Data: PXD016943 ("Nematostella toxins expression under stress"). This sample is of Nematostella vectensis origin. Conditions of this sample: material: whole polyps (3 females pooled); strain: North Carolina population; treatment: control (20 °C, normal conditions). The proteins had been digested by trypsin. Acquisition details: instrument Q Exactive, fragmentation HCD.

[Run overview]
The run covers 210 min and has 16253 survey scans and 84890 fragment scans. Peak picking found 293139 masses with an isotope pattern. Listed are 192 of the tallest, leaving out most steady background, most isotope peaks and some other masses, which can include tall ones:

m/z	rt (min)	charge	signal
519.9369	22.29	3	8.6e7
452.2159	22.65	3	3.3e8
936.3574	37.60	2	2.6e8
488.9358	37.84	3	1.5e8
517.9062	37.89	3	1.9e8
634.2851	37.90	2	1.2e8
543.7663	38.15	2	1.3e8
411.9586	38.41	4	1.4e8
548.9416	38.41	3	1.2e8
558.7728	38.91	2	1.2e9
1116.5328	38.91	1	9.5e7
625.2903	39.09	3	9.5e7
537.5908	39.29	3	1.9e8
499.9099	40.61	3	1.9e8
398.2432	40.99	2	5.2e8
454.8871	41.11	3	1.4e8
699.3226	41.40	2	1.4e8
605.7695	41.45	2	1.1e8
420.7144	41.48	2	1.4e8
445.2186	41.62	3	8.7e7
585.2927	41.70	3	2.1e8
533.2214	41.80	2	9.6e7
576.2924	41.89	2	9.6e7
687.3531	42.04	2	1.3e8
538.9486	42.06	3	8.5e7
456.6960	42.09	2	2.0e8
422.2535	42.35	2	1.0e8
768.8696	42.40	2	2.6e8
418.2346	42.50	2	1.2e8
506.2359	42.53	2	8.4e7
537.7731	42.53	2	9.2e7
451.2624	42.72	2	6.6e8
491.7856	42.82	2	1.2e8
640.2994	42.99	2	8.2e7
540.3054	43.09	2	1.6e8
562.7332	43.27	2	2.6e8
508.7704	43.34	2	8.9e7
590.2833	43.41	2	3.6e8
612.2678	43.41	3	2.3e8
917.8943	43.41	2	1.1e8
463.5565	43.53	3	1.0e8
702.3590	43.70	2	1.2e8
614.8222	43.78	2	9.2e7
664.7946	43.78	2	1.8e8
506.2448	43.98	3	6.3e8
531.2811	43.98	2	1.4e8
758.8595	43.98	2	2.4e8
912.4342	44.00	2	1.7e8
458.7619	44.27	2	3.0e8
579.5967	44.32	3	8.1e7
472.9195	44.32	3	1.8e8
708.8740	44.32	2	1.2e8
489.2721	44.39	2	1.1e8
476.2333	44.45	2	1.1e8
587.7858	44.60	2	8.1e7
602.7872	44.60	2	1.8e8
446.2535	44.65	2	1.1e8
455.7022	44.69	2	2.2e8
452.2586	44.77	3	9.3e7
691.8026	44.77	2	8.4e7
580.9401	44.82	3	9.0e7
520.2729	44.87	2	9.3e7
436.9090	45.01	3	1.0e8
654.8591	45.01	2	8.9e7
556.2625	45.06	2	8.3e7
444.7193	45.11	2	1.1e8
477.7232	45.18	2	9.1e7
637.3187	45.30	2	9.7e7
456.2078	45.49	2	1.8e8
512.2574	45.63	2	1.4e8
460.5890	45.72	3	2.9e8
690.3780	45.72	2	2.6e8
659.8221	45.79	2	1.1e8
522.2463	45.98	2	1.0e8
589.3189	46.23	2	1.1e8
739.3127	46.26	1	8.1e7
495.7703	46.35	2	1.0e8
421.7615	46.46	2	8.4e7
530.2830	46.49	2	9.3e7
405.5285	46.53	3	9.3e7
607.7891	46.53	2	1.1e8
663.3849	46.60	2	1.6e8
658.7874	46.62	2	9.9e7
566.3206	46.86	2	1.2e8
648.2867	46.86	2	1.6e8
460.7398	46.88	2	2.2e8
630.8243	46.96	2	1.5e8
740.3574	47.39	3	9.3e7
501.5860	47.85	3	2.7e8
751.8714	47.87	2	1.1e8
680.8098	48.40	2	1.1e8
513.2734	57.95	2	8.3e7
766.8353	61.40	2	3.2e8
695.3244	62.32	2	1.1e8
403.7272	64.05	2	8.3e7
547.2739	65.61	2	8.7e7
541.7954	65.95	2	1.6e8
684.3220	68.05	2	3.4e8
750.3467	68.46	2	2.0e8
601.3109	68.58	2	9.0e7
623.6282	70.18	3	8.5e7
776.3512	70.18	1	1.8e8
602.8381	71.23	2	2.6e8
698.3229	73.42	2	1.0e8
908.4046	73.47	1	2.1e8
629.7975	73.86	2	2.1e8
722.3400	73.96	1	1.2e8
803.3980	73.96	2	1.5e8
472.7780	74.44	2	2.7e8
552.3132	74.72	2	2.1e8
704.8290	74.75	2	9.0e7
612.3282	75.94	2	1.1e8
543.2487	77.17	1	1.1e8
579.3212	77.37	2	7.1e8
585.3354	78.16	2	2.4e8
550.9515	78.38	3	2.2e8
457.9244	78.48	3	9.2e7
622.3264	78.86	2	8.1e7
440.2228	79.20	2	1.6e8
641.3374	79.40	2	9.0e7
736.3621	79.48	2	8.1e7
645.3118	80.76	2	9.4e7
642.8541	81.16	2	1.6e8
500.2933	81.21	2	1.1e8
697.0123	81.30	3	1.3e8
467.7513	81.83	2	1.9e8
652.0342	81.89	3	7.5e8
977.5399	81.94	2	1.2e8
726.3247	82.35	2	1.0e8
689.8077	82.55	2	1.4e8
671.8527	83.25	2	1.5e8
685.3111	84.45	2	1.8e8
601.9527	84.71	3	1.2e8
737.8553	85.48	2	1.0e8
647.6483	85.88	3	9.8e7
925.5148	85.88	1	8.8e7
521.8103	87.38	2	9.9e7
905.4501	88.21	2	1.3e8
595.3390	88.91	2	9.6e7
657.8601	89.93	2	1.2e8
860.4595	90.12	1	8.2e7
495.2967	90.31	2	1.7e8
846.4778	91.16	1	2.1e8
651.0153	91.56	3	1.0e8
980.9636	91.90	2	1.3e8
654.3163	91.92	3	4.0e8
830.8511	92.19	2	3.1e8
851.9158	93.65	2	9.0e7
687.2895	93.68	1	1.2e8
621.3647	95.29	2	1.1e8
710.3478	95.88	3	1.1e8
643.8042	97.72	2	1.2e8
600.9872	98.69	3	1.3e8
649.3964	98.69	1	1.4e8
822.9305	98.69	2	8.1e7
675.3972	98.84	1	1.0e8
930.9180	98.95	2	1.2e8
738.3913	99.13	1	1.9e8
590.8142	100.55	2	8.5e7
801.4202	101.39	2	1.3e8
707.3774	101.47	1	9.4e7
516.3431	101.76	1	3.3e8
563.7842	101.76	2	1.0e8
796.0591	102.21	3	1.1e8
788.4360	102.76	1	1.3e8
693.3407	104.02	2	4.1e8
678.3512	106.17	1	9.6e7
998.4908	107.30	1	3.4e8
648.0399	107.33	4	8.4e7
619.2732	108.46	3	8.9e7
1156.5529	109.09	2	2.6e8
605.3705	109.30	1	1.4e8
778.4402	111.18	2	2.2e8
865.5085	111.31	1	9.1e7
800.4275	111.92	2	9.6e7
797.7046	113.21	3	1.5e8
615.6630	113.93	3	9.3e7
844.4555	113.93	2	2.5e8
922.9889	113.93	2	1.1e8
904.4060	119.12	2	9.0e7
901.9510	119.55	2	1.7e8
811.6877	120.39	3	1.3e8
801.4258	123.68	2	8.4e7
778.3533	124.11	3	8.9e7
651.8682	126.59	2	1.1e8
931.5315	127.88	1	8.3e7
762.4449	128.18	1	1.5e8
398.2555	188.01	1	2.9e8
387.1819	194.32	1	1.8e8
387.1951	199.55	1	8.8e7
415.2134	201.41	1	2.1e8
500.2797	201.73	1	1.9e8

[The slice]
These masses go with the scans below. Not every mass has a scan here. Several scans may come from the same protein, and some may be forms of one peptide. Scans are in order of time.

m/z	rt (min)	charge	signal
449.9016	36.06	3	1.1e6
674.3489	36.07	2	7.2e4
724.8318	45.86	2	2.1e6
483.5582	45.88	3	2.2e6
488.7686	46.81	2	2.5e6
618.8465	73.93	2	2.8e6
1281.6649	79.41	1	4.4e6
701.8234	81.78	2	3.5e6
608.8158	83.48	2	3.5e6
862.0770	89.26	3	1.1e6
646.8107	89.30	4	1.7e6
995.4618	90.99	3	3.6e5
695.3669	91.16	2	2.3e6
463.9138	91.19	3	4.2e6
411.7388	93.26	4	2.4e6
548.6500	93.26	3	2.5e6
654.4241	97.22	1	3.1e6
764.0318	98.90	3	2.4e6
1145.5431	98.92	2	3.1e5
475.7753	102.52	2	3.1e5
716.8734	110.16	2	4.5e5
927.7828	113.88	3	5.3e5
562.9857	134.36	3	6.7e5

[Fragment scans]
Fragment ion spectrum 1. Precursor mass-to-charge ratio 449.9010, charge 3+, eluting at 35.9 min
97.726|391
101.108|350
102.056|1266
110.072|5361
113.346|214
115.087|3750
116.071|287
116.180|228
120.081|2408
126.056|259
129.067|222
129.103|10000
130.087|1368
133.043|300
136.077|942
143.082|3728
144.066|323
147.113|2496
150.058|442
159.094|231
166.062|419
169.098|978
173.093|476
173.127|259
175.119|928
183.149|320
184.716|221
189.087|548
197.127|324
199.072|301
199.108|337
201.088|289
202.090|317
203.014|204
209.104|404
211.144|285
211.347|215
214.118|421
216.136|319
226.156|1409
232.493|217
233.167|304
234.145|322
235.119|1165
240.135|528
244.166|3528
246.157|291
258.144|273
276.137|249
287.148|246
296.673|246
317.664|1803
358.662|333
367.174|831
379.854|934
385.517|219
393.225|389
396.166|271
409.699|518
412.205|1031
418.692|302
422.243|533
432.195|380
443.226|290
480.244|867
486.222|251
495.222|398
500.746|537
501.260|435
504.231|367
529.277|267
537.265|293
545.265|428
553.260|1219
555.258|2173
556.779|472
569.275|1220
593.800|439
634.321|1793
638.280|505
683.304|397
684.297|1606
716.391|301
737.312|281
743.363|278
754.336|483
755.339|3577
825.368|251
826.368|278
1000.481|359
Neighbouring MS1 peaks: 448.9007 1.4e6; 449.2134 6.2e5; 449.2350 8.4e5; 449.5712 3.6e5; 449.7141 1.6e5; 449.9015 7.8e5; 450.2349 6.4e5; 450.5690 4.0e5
Top candidate: IPHASAHPDFQK
Certainty: 99%
Marked peaks: 129.103 y1-H2O; 110.072 imm H; 147.113 y1; 120.081 imm F; 317.664 y5(2+); 634.321 y5; 130.087 y1-NH3; 569.275 y10(2+); 412.205 y11(3+); 379.854 y10(3+); 367.174 HASA internal; 500.746 y9(2+); 422.243 y3; 1000.481 y9; 101.108 imm K; 183.149 a2; 537.265 y4; 211.144 b2; 258.144 y2-NH3

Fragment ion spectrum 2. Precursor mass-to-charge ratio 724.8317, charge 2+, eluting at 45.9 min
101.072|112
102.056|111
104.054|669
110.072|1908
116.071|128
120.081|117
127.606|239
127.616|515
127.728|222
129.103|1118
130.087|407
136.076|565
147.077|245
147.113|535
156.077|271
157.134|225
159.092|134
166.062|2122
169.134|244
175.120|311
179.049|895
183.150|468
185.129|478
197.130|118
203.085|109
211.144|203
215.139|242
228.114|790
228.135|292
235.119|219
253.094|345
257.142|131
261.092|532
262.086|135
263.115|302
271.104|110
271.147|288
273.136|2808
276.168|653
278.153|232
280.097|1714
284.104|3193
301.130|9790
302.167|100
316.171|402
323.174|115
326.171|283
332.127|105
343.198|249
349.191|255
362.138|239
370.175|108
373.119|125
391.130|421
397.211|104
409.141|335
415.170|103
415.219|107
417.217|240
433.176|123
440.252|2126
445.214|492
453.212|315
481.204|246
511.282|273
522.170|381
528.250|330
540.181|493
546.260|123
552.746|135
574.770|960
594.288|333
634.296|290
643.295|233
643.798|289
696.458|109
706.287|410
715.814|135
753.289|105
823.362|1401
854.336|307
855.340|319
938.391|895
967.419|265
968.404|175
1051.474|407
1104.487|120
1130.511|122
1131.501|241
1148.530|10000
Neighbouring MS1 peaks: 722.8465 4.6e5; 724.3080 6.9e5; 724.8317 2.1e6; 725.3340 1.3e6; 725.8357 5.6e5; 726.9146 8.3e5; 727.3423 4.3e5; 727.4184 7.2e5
Top candidate: YHPLDGMTEETR
Certainty: 99%
Marked peaks: 1148.530 y10; 301.130 b2; 273.136 a2; 110.072 imm H; 823.362 y7; 574.770 y10(2+); 938.391 y8; 104.054 imm M; 276.168 y2; 136.076 imm Y; 183.150 PL-CO internal; 1051.474 y9; 175.120 y1; 634.296 y11-H2O(2+); 643.798 y11(2+) isotope; 326.171 PLD internal; 1131.501 y10-NH3; 362.138 MTE internal; 643.295 y11(2+); 235.119 HP internal; 211.144 PL internal; 1130.511 y10-H2O; 102.056 imm E

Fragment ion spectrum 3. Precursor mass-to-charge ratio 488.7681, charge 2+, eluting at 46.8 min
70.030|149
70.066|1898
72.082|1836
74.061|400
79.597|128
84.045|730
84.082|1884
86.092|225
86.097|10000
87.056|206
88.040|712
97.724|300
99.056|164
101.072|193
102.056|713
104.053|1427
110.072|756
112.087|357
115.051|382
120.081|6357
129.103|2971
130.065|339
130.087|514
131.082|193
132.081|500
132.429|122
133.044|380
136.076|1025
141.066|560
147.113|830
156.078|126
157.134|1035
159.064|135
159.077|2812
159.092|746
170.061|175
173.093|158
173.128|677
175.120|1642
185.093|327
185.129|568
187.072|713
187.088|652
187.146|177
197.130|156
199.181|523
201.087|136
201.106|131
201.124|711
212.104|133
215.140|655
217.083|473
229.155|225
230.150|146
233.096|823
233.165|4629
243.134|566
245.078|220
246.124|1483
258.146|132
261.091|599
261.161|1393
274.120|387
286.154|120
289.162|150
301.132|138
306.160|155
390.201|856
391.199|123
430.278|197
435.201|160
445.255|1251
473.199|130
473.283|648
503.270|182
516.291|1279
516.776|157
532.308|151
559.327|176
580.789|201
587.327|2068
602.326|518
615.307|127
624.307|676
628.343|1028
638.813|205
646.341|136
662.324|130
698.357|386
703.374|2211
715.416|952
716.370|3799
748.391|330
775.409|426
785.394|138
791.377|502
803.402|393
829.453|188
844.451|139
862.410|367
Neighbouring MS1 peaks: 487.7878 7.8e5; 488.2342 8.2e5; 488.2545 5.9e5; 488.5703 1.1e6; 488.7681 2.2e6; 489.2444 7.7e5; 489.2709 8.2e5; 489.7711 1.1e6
Top candidate: FLEAAGVNR
Certainty: 99%
Marked peaks: 86.097 imm L/I; 120.081 imm F; 233.165 a2; 716.370 y7; 587.327 y6; 72.082 imm V; 175.120 y1; 261.161 b2; 516.291 y5; 445.255 y4; 390.201 b3; 84.045 imm E-H2O; 102.056 imm E; 215.140 LE-CO internal; 243.134 LE internal; 698.357 y7-H2O; 112.087 imm R-NH3; 87.056 imm N; 829.453 y8; 173.093 EA-CO internal; 289.162 y2; 785.394 b8-NH3; 201.087 EA internal

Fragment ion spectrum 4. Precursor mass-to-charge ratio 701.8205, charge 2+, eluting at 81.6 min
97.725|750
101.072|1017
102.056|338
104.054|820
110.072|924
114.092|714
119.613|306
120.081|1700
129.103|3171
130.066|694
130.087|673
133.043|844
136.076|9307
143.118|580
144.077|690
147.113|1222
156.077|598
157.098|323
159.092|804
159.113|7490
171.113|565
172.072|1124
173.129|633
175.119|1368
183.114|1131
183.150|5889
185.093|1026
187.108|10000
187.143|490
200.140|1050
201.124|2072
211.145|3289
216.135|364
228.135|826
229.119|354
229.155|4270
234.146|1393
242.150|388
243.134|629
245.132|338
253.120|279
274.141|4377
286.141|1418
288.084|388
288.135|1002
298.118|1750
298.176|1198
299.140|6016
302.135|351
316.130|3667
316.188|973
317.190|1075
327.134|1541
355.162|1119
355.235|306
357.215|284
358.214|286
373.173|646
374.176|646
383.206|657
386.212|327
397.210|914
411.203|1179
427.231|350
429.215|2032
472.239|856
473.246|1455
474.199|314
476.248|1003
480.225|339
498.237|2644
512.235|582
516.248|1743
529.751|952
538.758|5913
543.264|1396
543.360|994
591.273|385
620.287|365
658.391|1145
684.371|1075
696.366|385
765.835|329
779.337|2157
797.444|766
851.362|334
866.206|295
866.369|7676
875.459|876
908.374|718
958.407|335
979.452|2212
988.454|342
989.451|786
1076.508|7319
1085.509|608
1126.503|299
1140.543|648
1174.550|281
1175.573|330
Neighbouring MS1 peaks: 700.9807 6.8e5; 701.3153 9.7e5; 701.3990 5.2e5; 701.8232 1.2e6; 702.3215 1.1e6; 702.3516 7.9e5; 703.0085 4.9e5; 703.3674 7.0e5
Top candidate: YYPLSGMDEATR
Certainty: 90%
Marked peaks: 136.076 imm Y; 866.369 y8; 1076.508 y10; 299.140 a2; 538.758 y10(2+); 979.452 y9; 779.337 y7; 327.134 b2; 175.119 y1; 298.176 PLS internal; 476.248 y4; 529.751 y10-H2O(2+); 104.054 imm M; 591.273 y5; 620.287 y11(2+); 302.135 EAT internal; 102.056 imm E

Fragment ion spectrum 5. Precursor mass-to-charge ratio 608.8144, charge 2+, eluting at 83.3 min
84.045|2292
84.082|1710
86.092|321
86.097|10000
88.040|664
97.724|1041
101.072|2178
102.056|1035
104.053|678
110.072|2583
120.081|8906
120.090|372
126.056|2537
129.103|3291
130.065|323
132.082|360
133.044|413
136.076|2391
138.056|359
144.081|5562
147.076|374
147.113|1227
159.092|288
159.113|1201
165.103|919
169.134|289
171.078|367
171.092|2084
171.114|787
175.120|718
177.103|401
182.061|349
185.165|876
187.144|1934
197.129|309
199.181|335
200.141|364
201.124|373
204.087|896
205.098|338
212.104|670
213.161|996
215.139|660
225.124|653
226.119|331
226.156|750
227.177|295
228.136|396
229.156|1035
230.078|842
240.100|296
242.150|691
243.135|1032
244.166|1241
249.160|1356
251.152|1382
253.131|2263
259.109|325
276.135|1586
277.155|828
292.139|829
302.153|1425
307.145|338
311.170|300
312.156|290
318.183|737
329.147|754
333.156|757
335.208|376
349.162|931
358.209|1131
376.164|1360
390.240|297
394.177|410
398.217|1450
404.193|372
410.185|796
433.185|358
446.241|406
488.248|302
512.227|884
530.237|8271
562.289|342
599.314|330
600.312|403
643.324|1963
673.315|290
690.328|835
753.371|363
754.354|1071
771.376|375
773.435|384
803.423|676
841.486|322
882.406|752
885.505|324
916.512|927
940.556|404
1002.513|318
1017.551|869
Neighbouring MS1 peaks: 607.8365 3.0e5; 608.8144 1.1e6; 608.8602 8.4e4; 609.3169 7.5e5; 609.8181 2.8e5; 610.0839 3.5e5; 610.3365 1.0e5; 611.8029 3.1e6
Top candidate: LGFQQLPGHGY
Certainty: 99%
Marked peaks: 86.097 imm L/I; 120.081 imm F; 530.237 y5; 110.072 imm H; 136.076 imm Y; 84.045 imm Q-NH3; 101.072 imm Q; 643.324 y6; 376.164 y3; 754.354 y7-NH3; 349.162 PGHG internal; 292.139 PGH internal; 171.114 b2; 333.156 GFQ internal; 882.406 y8-NH3; 318.183 b3; 446.241 b4; 771.376 y7; 404.193 FQQ internal; 433.185 y4

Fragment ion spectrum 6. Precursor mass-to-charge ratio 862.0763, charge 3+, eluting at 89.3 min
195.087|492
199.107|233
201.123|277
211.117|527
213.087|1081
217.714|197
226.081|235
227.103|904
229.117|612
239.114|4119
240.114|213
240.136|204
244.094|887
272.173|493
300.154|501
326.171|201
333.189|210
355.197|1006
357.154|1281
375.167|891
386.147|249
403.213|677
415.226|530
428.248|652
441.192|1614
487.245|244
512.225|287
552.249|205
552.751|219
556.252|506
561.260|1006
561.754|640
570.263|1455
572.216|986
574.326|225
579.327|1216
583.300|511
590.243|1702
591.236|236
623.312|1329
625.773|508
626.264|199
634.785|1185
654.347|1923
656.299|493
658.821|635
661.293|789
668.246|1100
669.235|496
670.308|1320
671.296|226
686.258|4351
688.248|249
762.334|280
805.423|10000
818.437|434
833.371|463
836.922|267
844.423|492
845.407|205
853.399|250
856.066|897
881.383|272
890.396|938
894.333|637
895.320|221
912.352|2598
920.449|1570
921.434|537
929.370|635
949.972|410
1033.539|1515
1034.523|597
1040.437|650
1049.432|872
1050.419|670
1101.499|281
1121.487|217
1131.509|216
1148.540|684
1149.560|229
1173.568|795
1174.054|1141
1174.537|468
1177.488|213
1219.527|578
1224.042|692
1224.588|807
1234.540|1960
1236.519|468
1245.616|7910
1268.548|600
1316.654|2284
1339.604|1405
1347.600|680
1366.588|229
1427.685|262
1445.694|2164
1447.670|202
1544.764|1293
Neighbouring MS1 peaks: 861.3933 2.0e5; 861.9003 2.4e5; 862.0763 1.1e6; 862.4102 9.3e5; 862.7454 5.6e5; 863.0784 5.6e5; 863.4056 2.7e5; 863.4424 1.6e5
Top candidate: HTSDMNPEKVEAPDLDPEGSFIR
Certainty: 99%
Marked peaks: 805.423 y7; 1245.616 y11; 686.258 b6; 239.114 b2; 912.352 b8; 1316.654 y12; 1445.694 y13; 654.347 PEKVEA internal; 920.449 y8; 1033.539 y9; 570.263 b10(2+); 1339.604 b12; 623.312 y11(2+); 670.308 b12(2+); 1544.764 y14; 579.327 y5; 634.785 b11(2+); 668.246 b6-H2O; 213.087 PD internal; 355.197 PEK internal; 561.260 b10-H2O(2+); 572.216 b5; 890.396 b16(2+); 227.103 PE internal; 856.066 parent-H2O(3+); 1173.568 y21(2+); 661.293 b12-H2O(2+); 403.213 y7(2+); 1040.437 b9; 561.754 b10-NH3(2+); 894.333 b8-H2O; 658.821 y12(2+); 1268.548 b11; 211.117 a2; 625.773 b11-H2O(2+); 300.154 VEA internal; 669.235 b6-NH3; 949.972 y17(2+); 881.383 b16-H2O(2+); 836.922 y15(2+); 1427.685 y13-H2O; 199.107 PE-CO internal; 895.320 b8-NH3; 326.171 PDL internal; 626.264 b11-NH3(2+)

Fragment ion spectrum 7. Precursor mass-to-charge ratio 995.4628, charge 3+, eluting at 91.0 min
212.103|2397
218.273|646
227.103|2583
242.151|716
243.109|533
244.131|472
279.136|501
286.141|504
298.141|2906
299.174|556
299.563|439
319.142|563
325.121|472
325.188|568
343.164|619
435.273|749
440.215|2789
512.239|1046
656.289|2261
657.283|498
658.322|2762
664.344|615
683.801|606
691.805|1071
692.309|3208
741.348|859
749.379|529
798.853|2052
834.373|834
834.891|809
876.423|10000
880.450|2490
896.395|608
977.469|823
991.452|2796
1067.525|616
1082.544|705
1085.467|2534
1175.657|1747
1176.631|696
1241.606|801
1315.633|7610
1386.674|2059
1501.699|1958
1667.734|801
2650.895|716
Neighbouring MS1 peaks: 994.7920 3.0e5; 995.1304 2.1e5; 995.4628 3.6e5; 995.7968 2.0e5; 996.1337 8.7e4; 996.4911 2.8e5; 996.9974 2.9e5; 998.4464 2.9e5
Top candidate: LSDGHKSDMNPEAVDAPNLDPDNDFIR selected as M+2
Certainty: 90%
Marked peaks: 876.423 y7; 1315.633 y11; 692.309 b13(2+) isotope; 298.141 b3-H2O; 991.452 y8; 440.215 PNLD internal; 658.322 y11(2+); 227.103 PE internal; 1085.467 b10; 212.103 NP internal; 656.289 b12(2+); 1386.674 y12; 798.853 b15(2+); 1501.699 y13; 691.805 b13(2+); 512.239 PEAVD internal; 741.348 b14(2+); 834.373 b16(2+); 1667.734 b16; 435.273 y3; 343.164 NLD internal; 664.344 y5; 325.188 PNL internal; 286.141 AVD internal

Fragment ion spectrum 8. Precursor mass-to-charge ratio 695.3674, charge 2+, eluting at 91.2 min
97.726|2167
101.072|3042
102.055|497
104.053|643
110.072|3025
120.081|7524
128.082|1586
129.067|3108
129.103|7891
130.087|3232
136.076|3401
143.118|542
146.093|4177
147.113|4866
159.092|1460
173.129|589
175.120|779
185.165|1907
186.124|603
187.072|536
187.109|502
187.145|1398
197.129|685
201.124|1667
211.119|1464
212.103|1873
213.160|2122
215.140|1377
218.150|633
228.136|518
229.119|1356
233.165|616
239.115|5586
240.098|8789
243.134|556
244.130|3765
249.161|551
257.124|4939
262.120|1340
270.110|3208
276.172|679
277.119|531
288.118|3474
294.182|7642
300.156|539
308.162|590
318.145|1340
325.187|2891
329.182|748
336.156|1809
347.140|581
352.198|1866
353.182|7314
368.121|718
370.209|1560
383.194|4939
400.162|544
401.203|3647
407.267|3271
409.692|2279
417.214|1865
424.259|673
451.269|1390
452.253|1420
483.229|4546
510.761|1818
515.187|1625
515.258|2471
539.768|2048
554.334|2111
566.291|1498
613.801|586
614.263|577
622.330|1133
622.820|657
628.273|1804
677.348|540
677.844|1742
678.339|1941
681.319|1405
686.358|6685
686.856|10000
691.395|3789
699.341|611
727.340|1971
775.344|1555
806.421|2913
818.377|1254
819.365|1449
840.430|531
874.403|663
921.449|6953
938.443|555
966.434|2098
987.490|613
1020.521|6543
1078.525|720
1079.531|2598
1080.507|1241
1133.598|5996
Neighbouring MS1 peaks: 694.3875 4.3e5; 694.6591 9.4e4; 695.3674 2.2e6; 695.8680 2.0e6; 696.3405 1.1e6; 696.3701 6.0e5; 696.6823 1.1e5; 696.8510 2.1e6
Top candidate: QQLVDDHFLFK
Certainty: 99%
Marked peaks: 686.856 parent-NH3(2+); 240.098 b2-NH3; 129.103 y1-H2O; 294.182 y2; 120.081 imm F; 353.182 b3-NH3; 921.449 y7; 686.358 parent-H2O(2+); 1020.521 y8; 1133.598 y9; 239.115 b2-H2O; 257.124 b2; 147.113 y1; 483.229 b8-H2O(2+); 691.395 y5; 407.267 y3; 130.087 y1-NH3; 101.072 a1; 110.072 imm H; 806.421 y6; 1079.531 b9-NH3; 409.692 b7-H2O(2+); 213.160 LV internal; 554.334 y4; 966.434 b8-NH3; 539.768 b9-H2O(2+); 185.165 LV-CO internal; 352.198 b3-H2O; 510.761 y8(2+); 515.187 DDHF internal; 370.209 b3; 566.291 b5-H2O; 819.365 b7-NH3; 452.253 b4-NH3; 681.319 b6-H2O; 451.269 b4-H2O; 818.377 b7-H2O; 622.330 y10-H2O(2+); 1078.525 b9-H2O; 368.121 DDH internal; 276.172 y2-H2O; 622.820 y10-NH3(2+); 699.341 b6; 613.801 b10-NH3(2+); 400.162 DHF internal

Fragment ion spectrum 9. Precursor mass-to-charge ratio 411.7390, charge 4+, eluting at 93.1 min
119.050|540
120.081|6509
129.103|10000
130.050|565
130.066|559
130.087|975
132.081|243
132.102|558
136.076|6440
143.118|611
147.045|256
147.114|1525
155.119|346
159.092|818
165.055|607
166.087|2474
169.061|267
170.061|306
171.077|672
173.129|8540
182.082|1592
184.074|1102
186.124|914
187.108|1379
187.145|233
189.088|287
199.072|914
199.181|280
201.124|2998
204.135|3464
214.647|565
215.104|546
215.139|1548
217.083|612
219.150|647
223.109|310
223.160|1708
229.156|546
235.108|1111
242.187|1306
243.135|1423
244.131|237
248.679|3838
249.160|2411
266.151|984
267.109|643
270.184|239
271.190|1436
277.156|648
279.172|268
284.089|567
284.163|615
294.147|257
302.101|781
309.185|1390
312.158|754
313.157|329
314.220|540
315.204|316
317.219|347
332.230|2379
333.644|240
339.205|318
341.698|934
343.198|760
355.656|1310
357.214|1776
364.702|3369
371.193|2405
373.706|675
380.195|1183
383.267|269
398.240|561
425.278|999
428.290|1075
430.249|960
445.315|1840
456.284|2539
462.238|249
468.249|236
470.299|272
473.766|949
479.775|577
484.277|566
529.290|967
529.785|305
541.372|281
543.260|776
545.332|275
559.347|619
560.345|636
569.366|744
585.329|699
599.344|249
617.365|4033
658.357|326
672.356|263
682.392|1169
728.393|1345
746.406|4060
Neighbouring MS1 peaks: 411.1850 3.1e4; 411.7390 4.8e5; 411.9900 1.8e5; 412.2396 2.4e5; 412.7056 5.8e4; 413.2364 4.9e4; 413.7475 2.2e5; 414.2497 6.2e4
Top candidate: IKDVLESLEGDLKGK
Certainty: 99%
Marked peaks: 129.103 y1-H2O; 746.406 y7; 617.365 y6; 204.135 y2; 364.702 y7-H2O(2+); 456.284 b4; 332.230 y3; 445.315 y4; 357.214 b3; 223.160 y4(2+); 147.114 y1; 309.185 y6(2+); 187.108 y2-NH3; 728.393 y7-H2O; 242.187 b2; 428.290 y4-NH3; 130.087 y1-NH3; 430.249 y8(2+); 473.766 y9(2+); 186.124 y2-H2O; 302.101 EGD internal; 343.198 KDV internal; 569.366 b5; 373.706 y7(2+); 560.345 y5; 284.089 EGD-H2O internal; 214.647 y4-NH3(2+); 314.220 y3-H2O; 339.205 b3-H2O; 315.204 y3-NH3; 541.372 a5; 468.249 y13(3+)

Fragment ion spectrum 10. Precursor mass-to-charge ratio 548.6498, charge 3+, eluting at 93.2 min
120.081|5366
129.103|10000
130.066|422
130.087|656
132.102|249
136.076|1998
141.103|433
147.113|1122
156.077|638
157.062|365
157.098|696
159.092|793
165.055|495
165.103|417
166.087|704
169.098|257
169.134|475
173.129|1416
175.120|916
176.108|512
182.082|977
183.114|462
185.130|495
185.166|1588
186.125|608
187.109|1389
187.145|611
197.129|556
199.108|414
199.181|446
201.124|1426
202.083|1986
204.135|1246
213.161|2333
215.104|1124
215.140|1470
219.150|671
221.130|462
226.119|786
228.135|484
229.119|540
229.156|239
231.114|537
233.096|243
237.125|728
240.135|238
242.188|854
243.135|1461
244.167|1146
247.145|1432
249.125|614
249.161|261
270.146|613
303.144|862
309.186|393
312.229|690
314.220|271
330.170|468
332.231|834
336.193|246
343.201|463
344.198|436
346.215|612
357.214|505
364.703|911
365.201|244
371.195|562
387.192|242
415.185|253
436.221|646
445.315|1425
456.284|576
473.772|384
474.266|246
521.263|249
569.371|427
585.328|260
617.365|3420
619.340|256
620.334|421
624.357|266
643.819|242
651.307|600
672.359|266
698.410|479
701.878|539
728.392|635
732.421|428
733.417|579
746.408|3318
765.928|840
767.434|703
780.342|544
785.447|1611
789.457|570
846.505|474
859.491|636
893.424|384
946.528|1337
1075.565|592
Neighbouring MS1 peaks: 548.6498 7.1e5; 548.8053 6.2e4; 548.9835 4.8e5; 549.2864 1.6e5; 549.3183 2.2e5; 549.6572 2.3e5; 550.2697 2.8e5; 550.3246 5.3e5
The same neutral mass as scan 9, in a different charge state and at about the same time. The peaks in common include scan 9's b5, y1, y2, y3, y4, y6, y6(2+) and y7.
Top candidate: IKDVLESLEGDLKGK
Certainty: 99%
Marked peaks: 129.103 y1-H2O; 617.365 y6; 746.408 y7; 785.447 b7; 445.315 y4; 187.109 y2-NH3; 946.528 y9; 204.135 y2; 147.113 y1; 364.703 y7-H2O(2+); 242.188 b2; 765.928 y14(2+); 332.231 y3; 767.434 b7-H2O; 130.087 y1-NH3; 859.491 y8; 728.392 y7-H2O; 186.125 y2-H2O; 1075.565 y10; 456.284 b4; 701.878 y13(2+); 357.214 b3; 698.410 b6; 330.170 LES internal; 343.201 KDV internal; 569.371 b5; 309.186 y6(2+); 314.220 y3-H2O; 415.185 LEGD internal; 387.192 SLEG internal

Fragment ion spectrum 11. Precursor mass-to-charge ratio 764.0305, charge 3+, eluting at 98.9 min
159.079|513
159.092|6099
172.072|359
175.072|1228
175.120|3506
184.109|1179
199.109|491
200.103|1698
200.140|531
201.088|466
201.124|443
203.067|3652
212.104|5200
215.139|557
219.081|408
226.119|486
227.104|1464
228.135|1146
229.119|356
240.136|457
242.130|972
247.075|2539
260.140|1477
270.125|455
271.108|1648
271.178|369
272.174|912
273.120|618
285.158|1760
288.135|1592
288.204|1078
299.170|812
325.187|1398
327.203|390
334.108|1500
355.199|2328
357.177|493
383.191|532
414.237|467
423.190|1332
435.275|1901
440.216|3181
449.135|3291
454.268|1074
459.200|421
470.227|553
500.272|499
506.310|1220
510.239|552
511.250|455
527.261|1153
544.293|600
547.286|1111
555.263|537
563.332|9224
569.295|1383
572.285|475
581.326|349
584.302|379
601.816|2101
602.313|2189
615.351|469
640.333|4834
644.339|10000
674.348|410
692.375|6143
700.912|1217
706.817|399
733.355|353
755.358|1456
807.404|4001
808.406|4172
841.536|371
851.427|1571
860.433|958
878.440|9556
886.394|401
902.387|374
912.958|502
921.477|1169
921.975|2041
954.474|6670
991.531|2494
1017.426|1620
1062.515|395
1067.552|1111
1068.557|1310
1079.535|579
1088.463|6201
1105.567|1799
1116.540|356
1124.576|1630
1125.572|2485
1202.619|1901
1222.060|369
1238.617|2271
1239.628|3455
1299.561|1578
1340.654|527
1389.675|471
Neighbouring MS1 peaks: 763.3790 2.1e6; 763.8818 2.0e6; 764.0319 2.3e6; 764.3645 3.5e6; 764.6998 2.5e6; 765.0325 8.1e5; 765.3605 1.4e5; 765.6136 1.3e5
Top candidate: SDMDPEKVDAPNLDAEGAFIR
Certainty: 95%
Alternative assignments: SDMDPEKVDAPNLADEGAFIR [5%]
Two adjacent residues could be the other way round.
Marked peaks, assuming the first: 878.440 y8; 563.332 y5; 1088.463 b10; 692.375 y6; 640.333 PEKVDA internal; 203.067 b2; 175.120 y1; 449.135 b4; 440.216 PNLD internal; 991.531 y9; 355.199 PEK internal; 602.313 y11(2+) isotope; 601.816 y11(2+); 921.975 y17(2+) isotope; 435.275 y3; 1202.619 y11; 1105.567 y10; 1017.426 b9; 1299.561 b12; 334.108 b3; 325.187 PNL internal; 569.295 PEKVD internal; 175.072 a2; 506.310 y4; 921.477 y17(2+); 288.204 y2; 454.268 PEKV internal; 860.433 y8-H2O; 470.227 DPEK internal; 383.191 VDAP internal; 912.958 y17-NH3(2+); 414.237 KVDA internal; 511.250 PNLDA internal; 902.387 b8; 271.178 y2-NH3

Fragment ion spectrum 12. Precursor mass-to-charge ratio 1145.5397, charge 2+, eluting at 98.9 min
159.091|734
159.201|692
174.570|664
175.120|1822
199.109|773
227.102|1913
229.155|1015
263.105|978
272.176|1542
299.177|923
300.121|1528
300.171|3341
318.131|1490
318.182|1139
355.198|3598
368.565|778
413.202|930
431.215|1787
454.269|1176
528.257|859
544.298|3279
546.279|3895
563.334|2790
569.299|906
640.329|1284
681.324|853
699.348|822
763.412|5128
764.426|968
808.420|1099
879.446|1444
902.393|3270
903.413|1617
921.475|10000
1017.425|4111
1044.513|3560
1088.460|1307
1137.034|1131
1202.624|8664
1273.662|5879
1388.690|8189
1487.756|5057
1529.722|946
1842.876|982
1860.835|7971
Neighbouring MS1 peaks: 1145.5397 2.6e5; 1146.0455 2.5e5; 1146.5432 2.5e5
The same neutral mass as scan 11, in a different charge state and at about the same time. Shared peaks include that scan's b8, b9, b10, y1, y5, y11 and y17(2+).
Top candidate: SDMDPEKVDAPNLDAEGAFIR
Certainty: 99%
Marked peaks: 921.475 y17(2+); 1202.624 y11; 1388.690 y13; 1273.662 y12; 763.412 y7; 1487.756 y14; 1017.425 b9; 355.198 PEK internal; 1044.513 y19(2+); 902.393 b8; 563.334 y5; 227.102 PE internal; 175.120 y1; 1088.460 b10; 640.329 PEKVDA internal; 454.269 PEKV internal; 1137.034 parent-NH3(2+); 569.299 PEKVD internal; 199.109 PE-CO internal

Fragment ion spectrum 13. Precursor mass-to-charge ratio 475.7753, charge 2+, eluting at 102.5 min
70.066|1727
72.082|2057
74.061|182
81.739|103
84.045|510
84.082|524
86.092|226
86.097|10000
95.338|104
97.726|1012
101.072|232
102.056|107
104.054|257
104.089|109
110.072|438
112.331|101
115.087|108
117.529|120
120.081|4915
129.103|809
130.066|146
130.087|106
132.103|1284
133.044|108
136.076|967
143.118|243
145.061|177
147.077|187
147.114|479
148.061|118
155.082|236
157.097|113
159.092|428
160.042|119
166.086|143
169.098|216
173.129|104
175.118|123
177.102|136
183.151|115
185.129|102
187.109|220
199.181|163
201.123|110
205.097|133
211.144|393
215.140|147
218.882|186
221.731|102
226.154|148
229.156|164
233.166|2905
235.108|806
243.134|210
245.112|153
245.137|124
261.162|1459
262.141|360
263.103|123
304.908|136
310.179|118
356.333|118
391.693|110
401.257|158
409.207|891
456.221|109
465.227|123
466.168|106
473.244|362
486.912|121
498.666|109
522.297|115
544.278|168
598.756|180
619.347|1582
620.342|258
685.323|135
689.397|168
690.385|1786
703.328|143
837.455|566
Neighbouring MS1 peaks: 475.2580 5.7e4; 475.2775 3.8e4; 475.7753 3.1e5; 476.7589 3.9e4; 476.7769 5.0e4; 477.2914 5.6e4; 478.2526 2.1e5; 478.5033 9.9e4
Top candidate: LFAPLFDK
Certainty: 99%
Marked peaks: 86.097 imm L/I; 120.081 imm F; 233.166 a2; 690.385 y6; 70.066 imm P; 619.347 y5; 261.162 b2; 409.207 y3; 129.103 y1-H2O; 235.108 FD-CO internal; 837.455 y7; 84.082 imm K-NH3; 147.114 y1; 211.144 PL internal; 473.244 PLFD internal; 262.141 y2; 169.098 AP internal; 689.397 b6; 245.112 y2-NH3; 263.103 FD internal; 310.179 y5(2+); 522.297 y4; 183.151 PL-CO internal; 130.087 y1-NH3

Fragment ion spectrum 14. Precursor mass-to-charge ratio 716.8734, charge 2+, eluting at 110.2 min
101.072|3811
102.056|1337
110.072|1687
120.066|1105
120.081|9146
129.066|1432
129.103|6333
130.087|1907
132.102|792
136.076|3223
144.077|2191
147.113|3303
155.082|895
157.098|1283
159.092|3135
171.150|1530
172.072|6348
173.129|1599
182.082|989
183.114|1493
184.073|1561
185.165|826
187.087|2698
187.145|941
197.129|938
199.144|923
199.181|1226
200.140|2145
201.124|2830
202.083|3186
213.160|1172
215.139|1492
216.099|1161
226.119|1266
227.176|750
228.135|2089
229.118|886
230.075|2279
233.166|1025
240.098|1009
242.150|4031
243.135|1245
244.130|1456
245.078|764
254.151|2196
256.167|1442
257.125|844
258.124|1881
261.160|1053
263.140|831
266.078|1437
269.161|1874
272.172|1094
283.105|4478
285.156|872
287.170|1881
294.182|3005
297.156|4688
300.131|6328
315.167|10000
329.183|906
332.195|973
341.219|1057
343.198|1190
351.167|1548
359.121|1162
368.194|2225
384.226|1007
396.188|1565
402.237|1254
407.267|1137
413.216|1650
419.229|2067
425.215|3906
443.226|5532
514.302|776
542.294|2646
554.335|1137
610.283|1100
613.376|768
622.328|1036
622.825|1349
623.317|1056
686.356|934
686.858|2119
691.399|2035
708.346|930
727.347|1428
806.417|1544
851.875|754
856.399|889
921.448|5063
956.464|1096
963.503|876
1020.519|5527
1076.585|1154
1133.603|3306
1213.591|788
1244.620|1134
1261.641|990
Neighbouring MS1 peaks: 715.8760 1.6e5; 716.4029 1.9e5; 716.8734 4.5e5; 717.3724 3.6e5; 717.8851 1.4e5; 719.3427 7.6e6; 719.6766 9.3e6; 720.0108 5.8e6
Against scan 8, the neutral mass is about 43.01 Da heavier. Recurring here: that scan's y2, y3, y4, y5, y6, y7, y8 and y9. Shifted by that mass: that scan's b2 to 300.131, b3 to 413.216.
Top candidate: (+43.01)-QQLVDDHFLFK
Certainty: 90%
Marked peaks: 120.081 imm F; 172.072 b1; 129.103 y1-H2O; 300.131 b2; 1020.519 y8; 921.448 y7; 283.105 b2-NH3; 101.072 imm Q; 1133.603 y9; 147.113 y1; 294.182 y2; 144.077 a1; 691.399 y5; 130.087 y1-NH3; 110.072 imm H; 413.216 b3; 396.188 b3-NH3; 806.417 y6; 622.825 y10-NH3(2+); 407.267 y3; 554.335 y4; 610.283 b5-NH3; 341.219 QLV internal; 622.328 y10-H2O(2+)

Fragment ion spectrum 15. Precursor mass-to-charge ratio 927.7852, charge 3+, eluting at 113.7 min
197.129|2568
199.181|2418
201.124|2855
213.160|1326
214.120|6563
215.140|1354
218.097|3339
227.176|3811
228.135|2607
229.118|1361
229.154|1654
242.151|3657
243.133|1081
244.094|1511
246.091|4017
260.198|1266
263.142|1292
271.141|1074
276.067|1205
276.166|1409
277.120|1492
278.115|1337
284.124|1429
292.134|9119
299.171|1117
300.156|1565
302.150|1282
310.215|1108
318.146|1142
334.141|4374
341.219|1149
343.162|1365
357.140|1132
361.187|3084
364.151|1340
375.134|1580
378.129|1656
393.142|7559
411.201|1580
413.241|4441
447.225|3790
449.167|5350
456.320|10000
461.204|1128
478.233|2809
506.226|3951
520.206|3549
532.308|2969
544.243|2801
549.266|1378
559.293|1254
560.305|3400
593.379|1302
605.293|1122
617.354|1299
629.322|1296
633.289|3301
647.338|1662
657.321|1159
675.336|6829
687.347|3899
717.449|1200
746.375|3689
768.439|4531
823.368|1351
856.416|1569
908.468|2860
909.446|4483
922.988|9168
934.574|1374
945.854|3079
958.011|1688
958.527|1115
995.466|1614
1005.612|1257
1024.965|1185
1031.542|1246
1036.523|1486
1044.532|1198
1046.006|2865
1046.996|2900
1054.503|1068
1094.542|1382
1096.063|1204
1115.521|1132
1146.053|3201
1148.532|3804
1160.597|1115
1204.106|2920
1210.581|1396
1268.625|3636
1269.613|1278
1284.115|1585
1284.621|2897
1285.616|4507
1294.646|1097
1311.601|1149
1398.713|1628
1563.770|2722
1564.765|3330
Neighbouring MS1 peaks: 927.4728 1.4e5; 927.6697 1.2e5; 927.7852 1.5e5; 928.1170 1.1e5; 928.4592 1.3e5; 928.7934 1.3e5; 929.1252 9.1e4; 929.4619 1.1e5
Top candidate: NVFESLTGDLAGKYHPLDGMTEETR selected as M+1
Certainty: 90%
Marked peaks: 214.120 b2; 909.446 y16(2+); 1148.532 y10; 1146.053 y21(2+); 361.187 b3; 1284.621 y23(2+) isotope; 1046.006 y19(2+); 995.466 y18(2+); 1284.115 y23(2+); 856.416 b16-H2O(2+); 276.166 y2; 1210.581 y22(2+); 823.368 y7; 1115.521 b21-NH3(2+)

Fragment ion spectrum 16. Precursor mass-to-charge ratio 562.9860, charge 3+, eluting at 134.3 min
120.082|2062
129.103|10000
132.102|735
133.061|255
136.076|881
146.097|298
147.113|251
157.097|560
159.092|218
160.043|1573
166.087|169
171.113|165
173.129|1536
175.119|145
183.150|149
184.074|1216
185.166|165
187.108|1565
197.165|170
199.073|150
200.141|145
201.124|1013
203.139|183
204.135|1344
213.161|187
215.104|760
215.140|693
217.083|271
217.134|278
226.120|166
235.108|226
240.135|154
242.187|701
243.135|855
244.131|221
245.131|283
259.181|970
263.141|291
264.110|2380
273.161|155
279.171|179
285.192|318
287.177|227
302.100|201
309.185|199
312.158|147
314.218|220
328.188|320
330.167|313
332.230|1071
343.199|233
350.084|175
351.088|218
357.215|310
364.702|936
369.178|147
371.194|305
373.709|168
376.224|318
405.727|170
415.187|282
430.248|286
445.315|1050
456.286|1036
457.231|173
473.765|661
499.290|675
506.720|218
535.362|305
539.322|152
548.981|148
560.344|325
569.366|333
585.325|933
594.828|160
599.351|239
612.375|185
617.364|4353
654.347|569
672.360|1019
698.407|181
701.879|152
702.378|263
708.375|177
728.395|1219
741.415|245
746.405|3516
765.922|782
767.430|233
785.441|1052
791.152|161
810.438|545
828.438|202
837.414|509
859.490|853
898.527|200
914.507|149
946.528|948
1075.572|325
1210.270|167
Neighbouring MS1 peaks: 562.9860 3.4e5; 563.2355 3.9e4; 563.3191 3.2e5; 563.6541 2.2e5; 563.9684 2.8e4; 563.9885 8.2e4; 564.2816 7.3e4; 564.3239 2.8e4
Against scan 10, the neutral mass is about 43.01 Da heavier. The peaks in common include scan 10's y6, y6(2+), y7, y8, y9, y10, y13(2+) and y14(2+). Shifted by that mass: scan 10's b2 to 285.192, b4 to 499.290, b5 to 612.375, b6 to 741.415.
Top candidate: (+43.01)-IKDVLESLEGDLKGK
Certainty: 90%
Marked peaks: 129.103 a1; 617.364 y6; 746.405 y7; 187.108 y2-NH3; 173.129 SL-CO internal; 204.135 y2; 728.395 y7-H2O; 332.230 y3; 445.315 y4; 456.286 KDVL internal; 201.124 SL internal; 946.528 y9; 364.702 y7-H2O(2+); 243.135 LE internal; 859.490 y8; 765.922 y14(2+); 215.104 DV internal; 242.187 LK internal; 215.140 LE-CO internal; 499.290 b4; 473.765 y9(2+); 157.097 b1; 810.438 b7-H2O; 560.344 y5; 1075.572 y10; 328.188 DVL internal; 285.192 b2; 330.167 LES internal; 357.215 DLK internal; 430.248 y8(2+); 217.083 ES internal; 147.113 y1; 741.415 b6; 599.351 y6-H2O; 343.199 KDV internal; 244.131 KD internal; 314.218 y3-H2O; 302.100 EGD internal; 309.185 y6(2+); 213.161 VL internal; 612.375 b5; 457.231 DVLE internal; 405.727 b7-H2O(2+); 373.709 y7(2+); 185.166 VL-CO internal; 594.828 y11(2+); 701.879 y13(2+); 199.073 ES-H2O internal; 312.158 LES-H2O internal

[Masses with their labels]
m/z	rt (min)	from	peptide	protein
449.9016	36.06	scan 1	IPHASAHPDFQK	a variant or close relative of Two-domain arginine kinase (I0FXI7)
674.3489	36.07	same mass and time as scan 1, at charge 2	IPHASAHPDFQK	a variant or close relative of Two-domain arginine kinase (I0FXI7)
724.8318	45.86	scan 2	YHPLDGMTEETR	a variant or close relative of Two-domain arginine kinase (I0FXI7)
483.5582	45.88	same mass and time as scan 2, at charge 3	YHPLDGMTEETR	a variant or close relative of Two-domain arginine kinase (I0FXI7)
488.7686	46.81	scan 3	FLEAAGVNR	a variant or close relative of Two-domain arginine kinase (I0FXI7)
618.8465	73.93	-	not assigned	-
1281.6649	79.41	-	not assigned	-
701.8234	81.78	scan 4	YYPLSGMDEATR	a variant or close relative of Two-domain arginine kinase (I0FXI7)
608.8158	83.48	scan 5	LGFQQLPGHGY	a variant or close relative of Two-domain arginine kinase (I0FXI7)
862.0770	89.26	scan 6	HTSDMNPEKVEAPDLDPEGSFIR	a variant or close relative of Two-domain arginine kinase (I0FXI7)
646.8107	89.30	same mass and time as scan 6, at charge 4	HTSDMNPEKVEAPDLDPEGSFIR	a variant or close relative of Two-domain arginine kinase (I0FXI7)
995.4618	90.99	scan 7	LSDGHKSDMNPEAVDAPNLDPDNDFIR selected as M+2	a variant or close relative of Two-domain arginine kinase (I0FXI7)
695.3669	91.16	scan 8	QQLVDDHFLFK	a variant or close relative of Two-domain arginine kinase (I0FXI7)
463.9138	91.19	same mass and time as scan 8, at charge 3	QQLVDDHFLFK	a variant or close relative of Two-domain arginine kinase (I0FXI7)
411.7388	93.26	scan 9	IKDVLESLEGDLKGK	a variant or close relative of Two-domain arginine kinase (I0FXI7)
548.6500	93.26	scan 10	IKDVLESLEGDLKGK	a variant or close relative of Two-domain arginine kinase (I0FXI7)
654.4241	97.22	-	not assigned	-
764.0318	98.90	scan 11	SDMDPEKVDAPNLDAEGAFIR	a variant or close relative of Two-domain arginine kinase (I0FXI7)
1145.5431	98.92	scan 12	SDMDPEKVDAPNLDAEGAFIR	a variant or close relative of Two-domain arginine kinase (I0FXI7)
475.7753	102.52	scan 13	LFAPLFDK	a variant or close relative of Two-domain arginine kinase (I0FXI7)
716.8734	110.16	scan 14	(+43.01)-QQLVDDHFLFK	a variant or close relative of Two-domain arginine kinase (I0FXI7)
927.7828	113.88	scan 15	NVFESLTGDLAGKYHPLDGMTEETR selected as M+1	a variant or close relative of Two-domain arginine kinase (I0FXI7)
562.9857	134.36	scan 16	(+43.01)-IKDVLESLEGDLKGK	a variant or close relative of Two-domain arginine kinase (I0FXI7)

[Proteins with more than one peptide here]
- Scans 1, 2, 3, 4, 5, 6, 7, 8, 9, 10, 11, 12, 13, 14, 15 and 16: 12 peptides of Two-domain arginine kinase (I0FXI7) or of its close relatives.